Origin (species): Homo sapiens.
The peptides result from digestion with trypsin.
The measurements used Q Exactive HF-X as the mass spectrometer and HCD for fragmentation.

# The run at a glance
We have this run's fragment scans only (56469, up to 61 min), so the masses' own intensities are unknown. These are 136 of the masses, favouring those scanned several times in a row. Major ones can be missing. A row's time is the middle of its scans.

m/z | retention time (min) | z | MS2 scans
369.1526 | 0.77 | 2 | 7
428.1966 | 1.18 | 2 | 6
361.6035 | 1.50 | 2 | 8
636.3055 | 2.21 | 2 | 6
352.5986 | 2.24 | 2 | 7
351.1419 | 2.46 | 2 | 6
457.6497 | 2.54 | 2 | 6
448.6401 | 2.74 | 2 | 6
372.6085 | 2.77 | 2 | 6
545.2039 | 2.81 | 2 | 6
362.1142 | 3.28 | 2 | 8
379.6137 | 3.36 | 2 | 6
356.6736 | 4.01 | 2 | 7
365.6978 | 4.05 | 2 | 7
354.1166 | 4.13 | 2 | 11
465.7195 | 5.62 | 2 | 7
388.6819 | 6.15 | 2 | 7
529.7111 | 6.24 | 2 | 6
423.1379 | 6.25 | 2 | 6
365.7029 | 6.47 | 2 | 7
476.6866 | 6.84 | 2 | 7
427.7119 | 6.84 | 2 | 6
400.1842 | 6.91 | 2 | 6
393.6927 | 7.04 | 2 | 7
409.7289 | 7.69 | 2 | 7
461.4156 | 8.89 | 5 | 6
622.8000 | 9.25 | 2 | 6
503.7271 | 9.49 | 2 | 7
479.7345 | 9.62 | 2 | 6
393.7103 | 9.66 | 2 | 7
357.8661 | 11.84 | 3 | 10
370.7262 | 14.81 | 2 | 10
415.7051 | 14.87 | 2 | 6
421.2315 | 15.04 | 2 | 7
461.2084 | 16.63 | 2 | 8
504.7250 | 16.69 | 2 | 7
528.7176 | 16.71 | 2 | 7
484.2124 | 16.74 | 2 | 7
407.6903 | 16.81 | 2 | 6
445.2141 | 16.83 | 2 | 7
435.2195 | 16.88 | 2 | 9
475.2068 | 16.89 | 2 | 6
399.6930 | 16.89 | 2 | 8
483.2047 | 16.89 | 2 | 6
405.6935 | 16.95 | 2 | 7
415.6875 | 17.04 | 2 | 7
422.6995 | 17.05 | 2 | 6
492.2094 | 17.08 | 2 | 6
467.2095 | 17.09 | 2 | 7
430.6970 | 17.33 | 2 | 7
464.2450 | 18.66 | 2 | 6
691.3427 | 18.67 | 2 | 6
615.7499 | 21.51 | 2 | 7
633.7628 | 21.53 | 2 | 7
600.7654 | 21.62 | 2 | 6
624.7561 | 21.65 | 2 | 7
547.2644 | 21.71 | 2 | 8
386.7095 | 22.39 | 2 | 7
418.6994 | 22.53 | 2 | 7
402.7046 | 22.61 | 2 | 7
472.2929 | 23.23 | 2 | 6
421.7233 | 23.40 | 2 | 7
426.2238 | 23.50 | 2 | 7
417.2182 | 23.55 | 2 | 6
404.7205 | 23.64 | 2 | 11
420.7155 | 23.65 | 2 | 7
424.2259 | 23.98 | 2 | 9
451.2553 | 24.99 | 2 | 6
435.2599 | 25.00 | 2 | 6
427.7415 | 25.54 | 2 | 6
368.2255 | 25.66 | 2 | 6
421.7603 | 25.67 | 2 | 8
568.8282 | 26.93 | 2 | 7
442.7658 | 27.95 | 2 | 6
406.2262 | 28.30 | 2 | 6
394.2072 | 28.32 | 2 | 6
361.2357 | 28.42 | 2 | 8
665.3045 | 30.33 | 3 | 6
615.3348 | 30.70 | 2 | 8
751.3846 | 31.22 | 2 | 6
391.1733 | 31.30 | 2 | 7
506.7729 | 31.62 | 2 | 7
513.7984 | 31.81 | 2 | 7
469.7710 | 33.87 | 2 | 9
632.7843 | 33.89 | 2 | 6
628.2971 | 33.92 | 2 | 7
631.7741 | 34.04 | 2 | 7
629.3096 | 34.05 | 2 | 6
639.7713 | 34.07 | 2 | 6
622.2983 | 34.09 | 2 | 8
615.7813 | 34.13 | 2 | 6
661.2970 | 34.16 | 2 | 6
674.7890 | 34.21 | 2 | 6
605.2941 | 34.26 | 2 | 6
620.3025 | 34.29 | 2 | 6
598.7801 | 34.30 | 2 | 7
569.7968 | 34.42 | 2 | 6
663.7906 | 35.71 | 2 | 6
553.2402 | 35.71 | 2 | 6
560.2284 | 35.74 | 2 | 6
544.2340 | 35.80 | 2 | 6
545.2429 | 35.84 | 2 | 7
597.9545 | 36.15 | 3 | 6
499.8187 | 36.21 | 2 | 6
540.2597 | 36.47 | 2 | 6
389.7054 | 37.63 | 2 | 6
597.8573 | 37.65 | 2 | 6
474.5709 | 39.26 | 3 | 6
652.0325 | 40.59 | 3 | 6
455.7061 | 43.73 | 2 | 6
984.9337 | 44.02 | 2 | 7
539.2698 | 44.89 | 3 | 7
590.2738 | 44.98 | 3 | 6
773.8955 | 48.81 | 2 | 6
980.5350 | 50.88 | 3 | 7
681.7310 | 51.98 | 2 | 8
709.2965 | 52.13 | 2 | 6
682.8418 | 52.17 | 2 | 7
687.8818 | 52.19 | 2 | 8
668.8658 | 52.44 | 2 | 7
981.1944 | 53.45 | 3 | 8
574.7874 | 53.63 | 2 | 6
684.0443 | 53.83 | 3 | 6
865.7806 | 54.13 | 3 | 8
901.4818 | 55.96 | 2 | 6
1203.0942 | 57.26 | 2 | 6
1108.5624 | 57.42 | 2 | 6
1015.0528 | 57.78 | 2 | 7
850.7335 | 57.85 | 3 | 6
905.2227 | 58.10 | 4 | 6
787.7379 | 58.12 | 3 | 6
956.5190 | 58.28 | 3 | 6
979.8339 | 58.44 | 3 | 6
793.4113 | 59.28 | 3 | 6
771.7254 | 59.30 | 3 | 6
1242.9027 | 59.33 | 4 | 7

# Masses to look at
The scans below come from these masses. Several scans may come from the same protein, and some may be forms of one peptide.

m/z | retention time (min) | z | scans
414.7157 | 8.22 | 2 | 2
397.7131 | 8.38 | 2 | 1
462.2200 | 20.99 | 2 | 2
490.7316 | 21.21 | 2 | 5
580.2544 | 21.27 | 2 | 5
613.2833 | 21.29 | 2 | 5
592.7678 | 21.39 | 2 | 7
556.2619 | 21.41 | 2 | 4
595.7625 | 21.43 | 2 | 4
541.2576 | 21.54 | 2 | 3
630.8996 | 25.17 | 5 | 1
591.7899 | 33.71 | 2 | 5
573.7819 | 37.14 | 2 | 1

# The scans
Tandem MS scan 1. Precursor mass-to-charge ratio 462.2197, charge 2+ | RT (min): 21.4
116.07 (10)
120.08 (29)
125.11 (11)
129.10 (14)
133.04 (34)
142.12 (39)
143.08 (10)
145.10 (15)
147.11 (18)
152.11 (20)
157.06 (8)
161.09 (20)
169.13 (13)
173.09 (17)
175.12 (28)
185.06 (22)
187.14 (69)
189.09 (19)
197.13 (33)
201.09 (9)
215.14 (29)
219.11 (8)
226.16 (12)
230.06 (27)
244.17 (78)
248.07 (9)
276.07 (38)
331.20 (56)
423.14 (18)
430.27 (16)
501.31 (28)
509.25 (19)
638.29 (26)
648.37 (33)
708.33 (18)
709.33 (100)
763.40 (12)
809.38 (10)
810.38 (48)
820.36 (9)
Fragment ions: 147.11 -> y1, 244.17 -> y2, 331.20 -> y3, 430.27 -> y4, 501.31 -> y5, 648.37 -> y6, 763.40 -> y7, 276.07 -> b2, 423.14 -> b3, 129.10 -> y1-18, 226.16 -> y2-18, 133.04 -> a1, 248.07 -> a2, 120.08 -> imm. F
Shortlist:
  C[+57.0215]DFAVSPK (confidence 99%)
Source protein: Succinyl-CoA:3-ketoacid coenzyme A transferase 1, mitochondrial (OXCT1, P55809)

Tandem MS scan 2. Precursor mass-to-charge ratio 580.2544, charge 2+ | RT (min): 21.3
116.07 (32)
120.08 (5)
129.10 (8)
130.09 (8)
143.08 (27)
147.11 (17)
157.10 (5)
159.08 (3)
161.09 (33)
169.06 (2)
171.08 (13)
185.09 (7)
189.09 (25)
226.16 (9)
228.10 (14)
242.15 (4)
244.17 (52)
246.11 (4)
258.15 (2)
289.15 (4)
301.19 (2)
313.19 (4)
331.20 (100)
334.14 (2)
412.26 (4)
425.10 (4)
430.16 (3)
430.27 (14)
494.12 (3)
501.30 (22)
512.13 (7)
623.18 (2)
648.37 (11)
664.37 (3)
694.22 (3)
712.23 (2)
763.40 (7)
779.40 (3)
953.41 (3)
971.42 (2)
Against scan 1, the neutral mass is about 236.07 Da heavier. The peaks in common include scan 1's y1, y2, y3, y4, y5, y6 and y7. Shifted by that mass: that scan's b2 to 512.13 (b5 here).
Fragment ions: 147.11 -> y1, 244.17 -> y2, 331.20 -> y3, 430.27 -> y4, 501.30 -> y5, 648.37 -> y6, 763.40 -> y7, 971.42 -> y9, 189.09 -> b2, 246.11 -> b3, 512.13 -> b5, 129.10 -> y1-18, 130.09 -> y1-17, 226.16 -> y2-18, 313.19 -> y3-18, 412.26 -> y4-18, 242.15 -> y5-18^2, 953.41 -> y9-18, 171.08 -> b2-18, 228.10 -> b3-18, 494.12 -> b5-18, 712.23 -> b7-18, 161.09 -> a2, 157.10 -> int SP-28, 159.08 -> int TG, 185.09 -> int SP, 258.15 -> int AVS, 334.14 -> int DFA, 425.10 -> int TGC[+47.9847]D, 120.08 -> imm. F
Shortlist:
  STGC[+47.9847]DFAVSPK (confidence 90%)
Source protein: Succinyl-CoA:3-ketoacid coenzyme A transferase 1, mitochondrial (OXCT1, P55809)

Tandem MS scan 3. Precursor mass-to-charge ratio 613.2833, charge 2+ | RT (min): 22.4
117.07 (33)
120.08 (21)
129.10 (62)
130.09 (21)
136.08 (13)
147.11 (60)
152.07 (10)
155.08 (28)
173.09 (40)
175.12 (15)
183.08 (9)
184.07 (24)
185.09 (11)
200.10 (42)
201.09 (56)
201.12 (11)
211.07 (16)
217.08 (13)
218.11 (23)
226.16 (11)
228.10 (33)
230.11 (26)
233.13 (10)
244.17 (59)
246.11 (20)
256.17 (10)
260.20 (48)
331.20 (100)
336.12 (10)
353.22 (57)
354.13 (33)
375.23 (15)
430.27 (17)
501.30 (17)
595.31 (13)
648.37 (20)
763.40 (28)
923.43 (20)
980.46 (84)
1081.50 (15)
Relative to scan 2, this peptide measures about 66.06 Da heavier. Shared peaks include scan 2's y1, y2, y3, y4, y5, y6 and y7.
Fragment ions: 147.11 -> y1, 244.17 -> y2, 331.20 -> y3, 430.27 -> y4, 501.30 -> y5, 648.37 -> y6, 763.40 -> y7, 923.43 -> y8, 980.46 -> y9, 1081.50 -> y10, 246.11 -> b2, 129.10 -> y1-18, 130.09 -> y1-17, 226.16 -> y2-18, 228.10 -> b2-18, 117.07 -> a1, 218.11 -> a2, 185.09 -> int SP, 120.08 -> imm. F
Shortlist:
  [+57.0215]-STGC[+57.0215]DFAVSPK (confidence 85%)
Source protein: Succinyl-CoA:3-ketoacid coenzyme A transferase 1, mitochondrial (OXCT1, P55809)

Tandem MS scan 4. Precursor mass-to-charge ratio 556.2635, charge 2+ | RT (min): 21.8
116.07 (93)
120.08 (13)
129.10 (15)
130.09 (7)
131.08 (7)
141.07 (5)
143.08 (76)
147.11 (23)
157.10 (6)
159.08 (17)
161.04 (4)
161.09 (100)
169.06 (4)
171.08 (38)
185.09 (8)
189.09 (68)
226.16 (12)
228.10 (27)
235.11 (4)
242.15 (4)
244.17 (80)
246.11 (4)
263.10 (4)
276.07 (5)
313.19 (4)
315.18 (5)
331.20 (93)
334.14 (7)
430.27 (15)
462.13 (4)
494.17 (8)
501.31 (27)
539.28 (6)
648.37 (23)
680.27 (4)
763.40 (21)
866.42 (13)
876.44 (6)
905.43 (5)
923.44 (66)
Against scan 3, this peptide measures about 114.04 Da lighter. Recurring here: scan 3's y1, y2, y3, y4, y5, y6 and y7. Shifted by that mass: scan 3's y9 to 866.42 (y8 here).
Fragment ions: 147.11 -> y1, 244.17 -> y2, 331.20 -> y3, 430.27 -> y4, 501.31 -> y5, 648.37 -> y6, 763.40 -> y7, 866.42 -> y8, 923.44 -> y9, 189.09 -> b2, 246.11 -> b3, 129.10 -> y1-18, 130.09 -> y1-17, 226.16 -> y2-18, 313.19 -> y3-18, 242.15 -> y5-18^2, 905.43 -> y9-18, 171.08 -> b2-18, 228.10 -> b3-18, 161.09 -> a2, 131.08 -> int TG-28, 141.07 -> int TG-18, 157.10 -> int SP-28, 159.08 -> int TG, 161.04 -> int GC, 185.09 -> int SP, 235.11 -> int DF-28, 263.10 -> int DF, 276.07 -> int GCD, 334.14 -> int DFA, 120.08 -> imm. F
Shortlist:
  STGCDFAVSPK (confidence 99%)
Source protein: Succinyl-CoA:3-ketoacid coenzyme A transferase 1, mitochondrial (OXCT1, P55809)

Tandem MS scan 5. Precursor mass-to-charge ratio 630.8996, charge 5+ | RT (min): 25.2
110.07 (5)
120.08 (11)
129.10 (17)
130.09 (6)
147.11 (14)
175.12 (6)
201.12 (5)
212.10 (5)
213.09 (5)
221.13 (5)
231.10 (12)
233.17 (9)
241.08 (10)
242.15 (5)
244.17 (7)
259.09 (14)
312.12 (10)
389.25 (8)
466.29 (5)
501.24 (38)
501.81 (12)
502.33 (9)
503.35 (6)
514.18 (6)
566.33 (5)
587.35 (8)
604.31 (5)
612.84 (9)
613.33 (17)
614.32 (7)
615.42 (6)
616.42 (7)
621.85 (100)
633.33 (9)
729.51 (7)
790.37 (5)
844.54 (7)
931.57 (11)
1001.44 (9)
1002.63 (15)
Fragment ions: nothing assigned
Shortlist: no peptide assigned

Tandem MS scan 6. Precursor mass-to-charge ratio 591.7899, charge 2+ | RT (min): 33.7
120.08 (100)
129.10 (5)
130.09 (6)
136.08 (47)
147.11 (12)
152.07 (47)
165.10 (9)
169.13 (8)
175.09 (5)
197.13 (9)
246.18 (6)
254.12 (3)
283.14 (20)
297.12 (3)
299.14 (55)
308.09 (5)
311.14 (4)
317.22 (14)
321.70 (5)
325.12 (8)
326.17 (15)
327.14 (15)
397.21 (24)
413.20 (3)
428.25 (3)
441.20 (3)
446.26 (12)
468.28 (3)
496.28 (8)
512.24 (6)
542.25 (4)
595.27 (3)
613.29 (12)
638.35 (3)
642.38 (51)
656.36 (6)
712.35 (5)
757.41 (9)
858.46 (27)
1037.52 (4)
Fragment ions: nothing assigned
Shortlist: not identified

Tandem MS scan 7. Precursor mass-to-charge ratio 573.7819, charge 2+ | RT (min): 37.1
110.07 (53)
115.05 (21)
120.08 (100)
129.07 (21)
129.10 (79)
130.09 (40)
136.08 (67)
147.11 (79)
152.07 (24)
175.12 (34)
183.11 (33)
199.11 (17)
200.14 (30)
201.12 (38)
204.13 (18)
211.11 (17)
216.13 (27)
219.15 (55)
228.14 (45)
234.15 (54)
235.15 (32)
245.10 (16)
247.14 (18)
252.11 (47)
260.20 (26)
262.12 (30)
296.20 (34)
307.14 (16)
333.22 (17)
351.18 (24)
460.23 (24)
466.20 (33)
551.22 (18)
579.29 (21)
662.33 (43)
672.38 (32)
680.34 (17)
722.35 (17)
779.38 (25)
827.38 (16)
Fragment ions: nothing assigned
Shortlist: not identified

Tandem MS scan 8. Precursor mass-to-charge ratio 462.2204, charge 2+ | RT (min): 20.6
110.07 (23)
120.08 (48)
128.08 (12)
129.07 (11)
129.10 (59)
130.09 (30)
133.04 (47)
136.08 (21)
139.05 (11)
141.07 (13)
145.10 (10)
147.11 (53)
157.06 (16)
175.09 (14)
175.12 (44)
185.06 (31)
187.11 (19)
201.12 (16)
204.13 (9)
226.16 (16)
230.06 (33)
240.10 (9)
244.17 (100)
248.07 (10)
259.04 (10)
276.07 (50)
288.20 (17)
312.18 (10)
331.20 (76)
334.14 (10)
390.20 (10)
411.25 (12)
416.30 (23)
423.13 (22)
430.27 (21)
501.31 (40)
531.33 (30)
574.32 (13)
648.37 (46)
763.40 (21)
Same precursor as scan 1. Recurring here: scan 1's b3, y1, y2, y3, y4, y5, y6 and y7.
Fragment ions: 147.11 -> y1, 244.17 -> y2, 331.20 -> y3, 430.27 -> y4, 501.31 -> y5, 648.37 -> y6, 763.40 -> y7, 276.07 -> b2, 423.13 -> b3, 129.10 -> y1-18, 130.09 -> y1-17, 226.16 -> y2-18, 133.04 -> a1, 248.07 -> a2, 187.11 -> int VS, 334.14 -> int DFA, 120.08 -> imm. F
Shortlist:
  C[+57.0215]DFAVSPK (confidence 99%)
Source protein: Succinyl-CoA:3-ketoacid coenzyme A transferase 1, mitochondrial (OXCT1, P55809)

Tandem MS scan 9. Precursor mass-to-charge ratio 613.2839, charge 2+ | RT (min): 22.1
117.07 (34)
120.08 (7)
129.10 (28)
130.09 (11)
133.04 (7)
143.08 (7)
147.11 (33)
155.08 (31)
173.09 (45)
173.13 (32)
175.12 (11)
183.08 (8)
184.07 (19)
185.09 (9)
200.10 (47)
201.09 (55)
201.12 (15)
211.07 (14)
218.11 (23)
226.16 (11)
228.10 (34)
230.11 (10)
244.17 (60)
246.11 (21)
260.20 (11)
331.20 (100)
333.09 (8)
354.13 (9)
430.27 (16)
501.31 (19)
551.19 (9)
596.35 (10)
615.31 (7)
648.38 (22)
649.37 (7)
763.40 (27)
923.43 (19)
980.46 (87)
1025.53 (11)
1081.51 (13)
The same precursor as scan 3 and at about the same time. The peaks in common include that scan's y3, y4, y5, y6, y7, y8, y9 and y10.
Fragment ions: 147.11 -> y1, 244.17 -> y2, 331.20 -> y3, 430.27 -> y4, 501.31 -> y5, 648.38 -> y6, 763.40 -> y7, 923.43 -> y8, 980.46 -> y9, 1081.51 -> y10, 246.11 -> b2, 129.10 -> y1-18, 130.09 -> y1-17, 226.16 -> y2-18, 228.10 -> b2-18, 117.07 -> a1, 218.11 -> a2, 185.09 -> int SP, 333.09 -> int GC[+57.0215]D, 120.08 -> imm. F, 133.04 -> imm. C(cam)
Shortlist:
  [+57.0215]-STGC[+57.0215]DFAVSPK (confidence 80%)
Source protein: Succinyl-CoA:3-ketoacid coenzyme A transferase 1, mitochondrial (OXCT1, P55809), if the peptide is right

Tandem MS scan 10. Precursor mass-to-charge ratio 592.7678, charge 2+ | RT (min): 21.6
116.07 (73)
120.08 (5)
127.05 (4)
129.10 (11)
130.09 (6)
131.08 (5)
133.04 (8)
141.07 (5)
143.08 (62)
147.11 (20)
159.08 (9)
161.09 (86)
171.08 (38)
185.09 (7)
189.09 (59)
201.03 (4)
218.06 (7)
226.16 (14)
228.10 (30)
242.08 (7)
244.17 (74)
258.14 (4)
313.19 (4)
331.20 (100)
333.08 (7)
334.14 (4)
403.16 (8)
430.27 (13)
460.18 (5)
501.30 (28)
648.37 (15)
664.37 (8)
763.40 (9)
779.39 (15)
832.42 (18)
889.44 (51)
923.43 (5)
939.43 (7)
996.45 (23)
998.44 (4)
Fragment ions: nothing assigned
Shortlist: no reliable match

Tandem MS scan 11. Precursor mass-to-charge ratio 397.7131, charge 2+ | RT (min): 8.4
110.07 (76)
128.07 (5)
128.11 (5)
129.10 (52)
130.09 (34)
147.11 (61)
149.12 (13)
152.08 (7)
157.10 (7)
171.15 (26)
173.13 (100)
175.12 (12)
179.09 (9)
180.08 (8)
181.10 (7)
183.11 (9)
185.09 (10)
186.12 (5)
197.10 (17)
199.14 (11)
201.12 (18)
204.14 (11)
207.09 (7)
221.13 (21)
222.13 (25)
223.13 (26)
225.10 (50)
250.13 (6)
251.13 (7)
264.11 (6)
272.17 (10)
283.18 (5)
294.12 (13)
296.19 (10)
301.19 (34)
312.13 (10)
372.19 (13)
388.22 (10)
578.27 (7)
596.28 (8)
Fragment ions: nothing assigned
Shortlist: unidentified

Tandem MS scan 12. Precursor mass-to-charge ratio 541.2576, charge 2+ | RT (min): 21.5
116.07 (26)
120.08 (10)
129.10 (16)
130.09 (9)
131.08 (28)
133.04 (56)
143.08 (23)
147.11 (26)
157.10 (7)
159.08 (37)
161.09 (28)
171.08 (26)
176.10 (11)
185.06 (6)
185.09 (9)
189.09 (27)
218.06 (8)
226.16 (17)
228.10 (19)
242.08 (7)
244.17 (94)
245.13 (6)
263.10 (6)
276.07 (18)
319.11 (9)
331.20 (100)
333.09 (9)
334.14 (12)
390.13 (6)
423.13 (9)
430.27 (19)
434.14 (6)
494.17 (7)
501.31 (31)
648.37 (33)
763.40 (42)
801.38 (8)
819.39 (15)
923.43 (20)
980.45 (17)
Relative to scan 4, the neutral mass is about 30.01 Da lighter. Shared peaks include that scan's y1, y2, y3, y4, y5, y6 and y7. Shifted by that mass: scan 4's b2 to 159.08.
Fragment ions: 147.11 -> y1, 244.17 -> y2, 331.20 -> y3, 430.27 -> y4, 501.31 -> y5, 648.37 -> y6, 763.40 -> y7, 923.43 -> y8, 980.45 -> y9, 159.08 -> b2, 319.11 -> b3, 434.14 -> b4, 129.10 -> y1-18, 130.09 -> y1-17, 226.16 -> y2-18, 131.08 -> a2, 157.10 -> int SP-28, 185.09 -> int SP, 218.06 -> int GC[+57.0215], 263.10 -> int DF, 276.07 -> int C[+57.0215]D, 333.09 -> int GC[+57.0215]D, 334.14 -> int DFA, 423.13 -> int C[+57.0215]DF, 494.17 -> int C[+57.0215]DFA, 120.08 -> imm. F, 133.04 -> imm. C(cam)
Shortlist:
  TGC[+57.0215]DFAVSPK (confidence 99%)
Source protein: Succinyl-CoA:3-ketoacid coenzyme A transferase 1, mitochondrial (OXCT1, P55809)

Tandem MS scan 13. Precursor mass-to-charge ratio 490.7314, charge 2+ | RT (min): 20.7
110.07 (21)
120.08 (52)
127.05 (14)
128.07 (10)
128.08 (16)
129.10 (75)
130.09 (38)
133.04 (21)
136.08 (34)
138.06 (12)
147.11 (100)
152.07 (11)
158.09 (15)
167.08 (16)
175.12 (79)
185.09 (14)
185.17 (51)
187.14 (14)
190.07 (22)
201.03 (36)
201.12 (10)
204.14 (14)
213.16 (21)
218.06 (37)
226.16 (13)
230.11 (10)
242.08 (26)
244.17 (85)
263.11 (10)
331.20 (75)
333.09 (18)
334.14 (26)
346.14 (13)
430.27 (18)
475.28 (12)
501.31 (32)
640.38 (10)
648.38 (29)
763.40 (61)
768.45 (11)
Compared with scan 8, the neutral mass is about 57.02 Da heavier. Recurring here: that scan's y1, y2, y3, y4, y5, y6 and y7. Moved by the same mass: that scan's b2 to 333.09 (b3 here).
Fragment ions: 147.11 -> y1, 244.17 -> y2, 331.20 -> y3, 430.27 -> y4, 501.31 -> y5, 648.38 -> y6, 763.40 -> y7, 218.06 -> b2, 333.09 -> b3, 129.10 -> y1-18, 130.09 -> y1-17, 226.16 -> y2-18, 190.07 -> a2, 167.08 -> int SP-18, 185.09 -> int SP, 263.11 -> int DF, 334.14 -> int DFA, 120.08 -> imm. F, 133.04 -> imm. C(cam)
Shortlist:
  GC[+57.0215]DFAVSPK (confidence 99%)
Source protein: Succinyl-CoA:3-ketoacid coenzyme A transferase 1, mitochondrial (OXCT1, P55809)

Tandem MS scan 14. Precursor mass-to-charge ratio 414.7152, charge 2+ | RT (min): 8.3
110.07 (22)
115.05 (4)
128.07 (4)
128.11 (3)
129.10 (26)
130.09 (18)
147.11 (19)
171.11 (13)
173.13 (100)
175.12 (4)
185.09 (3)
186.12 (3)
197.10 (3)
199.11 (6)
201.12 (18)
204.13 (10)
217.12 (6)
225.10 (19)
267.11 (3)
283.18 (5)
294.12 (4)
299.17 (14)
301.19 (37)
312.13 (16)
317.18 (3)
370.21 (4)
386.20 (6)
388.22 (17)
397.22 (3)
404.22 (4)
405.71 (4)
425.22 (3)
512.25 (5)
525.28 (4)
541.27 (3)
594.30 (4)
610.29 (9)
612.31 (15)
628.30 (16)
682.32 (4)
Fragment ions: 147.11 -> y1, 204.13 -> y2, 317.18 -> y3, 404.22 -> y4, 541.27 -> y5, 628.30 -> y6, 201.12 -> b2, 425.22 -> b4, 512.25 -> b5, 682.32 -> b7, 129.10 -> y1-18, 130.09 -> y1-17, 186.12 -> y2-18, 299.17 -> y3-18, 386.20 -> y4-18, 610.29 -> y6-18, 173.13 -> a2, 397.22 -> a4, 405.71 -> precursor-18^2, 197.10 -> int SH-28, 225.10 -> int SH, 294.12 -> int SHS-18, 312.13 -> int SHS, 110.07 -> imm. H
Shortlist:
  SLSHSP[+15.9949]GK (confidence 45%)

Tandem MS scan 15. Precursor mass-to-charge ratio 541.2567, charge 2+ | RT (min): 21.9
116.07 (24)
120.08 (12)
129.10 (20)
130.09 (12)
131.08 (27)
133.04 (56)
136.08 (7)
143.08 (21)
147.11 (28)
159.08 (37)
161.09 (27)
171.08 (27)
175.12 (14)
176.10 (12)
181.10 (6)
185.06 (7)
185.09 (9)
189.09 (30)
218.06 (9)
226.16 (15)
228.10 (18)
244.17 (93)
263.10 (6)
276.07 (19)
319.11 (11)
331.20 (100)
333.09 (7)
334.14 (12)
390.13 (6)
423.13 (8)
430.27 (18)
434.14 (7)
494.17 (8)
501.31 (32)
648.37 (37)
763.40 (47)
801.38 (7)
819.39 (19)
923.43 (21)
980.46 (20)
The same precursor as scan 12 and at about the same time. Recurring here: that scan's y2, y3, y4, y5, y6, y7, y8 and y9.
Fragment ions: 147.11 -> y1, 244.17 -> y2, 331.20 -> y3, 430.27 -> y4, 501.31 -> y5, 648.37 -> y6, 763.40 -> y7, 923.43 -> y8, 980.46 -> y9, 159.08 -> b2, 319.11 -> b3, 434.14 -> b4, 129.10 -> y1-18, 130.09 -> y1-17, 226.16 -> y2-18, 131.08 -> a2, 185.09 -> int SP, 218.06 -> int GC[+57.0215], 263.10 -> int DF, 276.07 -> int C[+57.0215]D, 333.09 -> int GC[+57.0215]D, 334.14 -> int DFA, 423.13 -> int C[+57.0215]DF, 494.17 -> int C[+57.0215]DFA, 120.08 -> imm. F, 133.04 -> imm. C(cam)
Shortlist:
  TGC[+57.0215]DFAVSPK (confidence 99%)
Source protein: Succinyl-CoA:3-ketoacid coenzyme A transferase 1, mitochondrial (OXCT1, P55809)

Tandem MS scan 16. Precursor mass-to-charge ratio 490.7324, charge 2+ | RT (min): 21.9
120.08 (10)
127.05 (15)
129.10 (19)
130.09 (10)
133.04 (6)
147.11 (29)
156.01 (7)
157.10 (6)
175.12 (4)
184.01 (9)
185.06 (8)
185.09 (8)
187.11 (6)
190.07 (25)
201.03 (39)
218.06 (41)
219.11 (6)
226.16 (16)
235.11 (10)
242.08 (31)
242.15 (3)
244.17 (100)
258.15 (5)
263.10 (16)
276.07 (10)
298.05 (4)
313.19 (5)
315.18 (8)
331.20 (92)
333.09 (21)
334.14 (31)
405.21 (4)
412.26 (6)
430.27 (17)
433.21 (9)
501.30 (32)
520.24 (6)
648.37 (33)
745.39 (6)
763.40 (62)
The same precursor as scan 13. The peaks in common include that scan's b3, y1, y2, y3, y4, y5, y6 and y7.
Fragment ions: 147.11 -> y1, 244.17 -> y2, 331.20 -> y3, 430.27 -> y4, 501.30 -> y5, 648.37 -> y6, 763.40 -> y7, 218.06 -> b2, 333.09 -> b3, 129.10 -> y1-18, 130.09 -> y1-17, 226.16 -> y2-18, 313.19 -> y3-18, 412.26 -> y4-18, 242.15 -> y5-18^2, 745.39 -> y7-18, 190.07 -> a2, 157.10 -> int SP-28, 185.09 -> int SP, 187.11 -> int VS, 219.11 -> int FA, 235.11 -> int DF-28, 258.15 -> int AVS, 263.10 -> int DF, 276.07 -> int C[+57.0215]D, 334.14 -> int DFA, 405.21 -> int FAVS, 433.21 -> int DFAV, 120.08 -> imm. F, 133.04 -> imm. C(cam)
Shortlist:
  GC[+57.0215]DFAVSPK (confidence 99%)
Source protein: Succinyl-CoA:3-ketoacid coenzyme A transferase 1, mitochondrial (OXCT1, P55809)

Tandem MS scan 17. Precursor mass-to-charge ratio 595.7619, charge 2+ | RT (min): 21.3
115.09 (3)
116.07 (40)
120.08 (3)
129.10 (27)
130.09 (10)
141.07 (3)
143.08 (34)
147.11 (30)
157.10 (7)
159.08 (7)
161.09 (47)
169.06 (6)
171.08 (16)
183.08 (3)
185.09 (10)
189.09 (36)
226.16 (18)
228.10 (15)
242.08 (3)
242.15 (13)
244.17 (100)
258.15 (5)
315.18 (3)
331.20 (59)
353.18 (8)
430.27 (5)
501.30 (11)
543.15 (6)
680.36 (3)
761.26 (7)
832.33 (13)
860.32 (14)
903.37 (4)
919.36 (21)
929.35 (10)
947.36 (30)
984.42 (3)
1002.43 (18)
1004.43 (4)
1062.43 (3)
Compared with scan 3, the neutral mass is about 35.04 Da lighter. Shared peaks include scan 3's y1, y2, y3, y4 and y5.
Fragment ions: 147.11 -> y1, 244.17 -> y2, 331.20 -> y3, 430.27 -> y4, 501.30 -> y5, 1002.43 -> y9, 189.09 -> b2, 543.15 -> b5, 761.26 -> b7, 860.32 -> b8, 947.36 -> b9, 129.10 -> y1-18, 130.09 -> y1-17, 226.16 -> y2-18, 242.15 -> y5-18^2, 984.42 -> y9-18, 171.08 -> b2-18, 228.10 -> b3-18, 929.35 -> b9-18, 161.09 -> a2, 832.33 -> a8, 919.36 -> a9, 141.07 -> int TG-18, 157.10 -> int SP-28, 159.08 -> int TG, 185.09 -> int SP, 258.15 -> int AVS, 120.08 -> imm. F
Shortlist:
  STGC[+57.0215]DFAVSPK, carrying a sodium ion in place of a proton (+21.982 Da) at an undetermined site (confidence 90%)
Source protein: Succinyl-CoA:3-ketoacid coenzyme A transferase 1, mitochondrial (OXCT1, P55809)

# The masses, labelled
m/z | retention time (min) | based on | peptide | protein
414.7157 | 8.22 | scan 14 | SLSHSP[+15.9949]GK (only a guess) | -
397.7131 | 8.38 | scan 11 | unknown | -
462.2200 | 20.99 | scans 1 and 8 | C[+57.0215]DFAVSPK | OXCT1
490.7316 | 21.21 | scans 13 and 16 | GC[+57.0215]DFAVSPK | OXCT1
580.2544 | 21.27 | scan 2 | STGC[+47.9847]DFAVSPK | OXCT1
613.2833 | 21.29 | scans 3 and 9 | [+57.0215]-STGC[+57.0215]DFAVSPK | OXCT1
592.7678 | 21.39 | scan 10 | unknown | -
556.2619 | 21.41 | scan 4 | STGCDFAVSPK | OXCT1
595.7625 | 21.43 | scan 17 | STGC[+57.0215]DFAVSPK plus a sodium ion in place of a proton (+21.982 Da), site not determined | OXCT1
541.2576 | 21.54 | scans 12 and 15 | TGC[+57.0215]DFAVSPK | OXCT1
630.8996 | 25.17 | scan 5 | unknown | -
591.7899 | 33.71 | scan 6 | unknown | -
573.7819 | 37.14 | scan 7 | unknown | -

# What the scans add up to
- Scans 1, 2, 3, 4, 8, 12, 13, 15, 16 and 17: 4 peptides of Succinyl-CoA:3-ketoacid coenzyme A transferase 1, mitochondrial (OXCT1, P55809). These scans cover residues 501-511 of its 520 residues. Scan 9 may belong here too.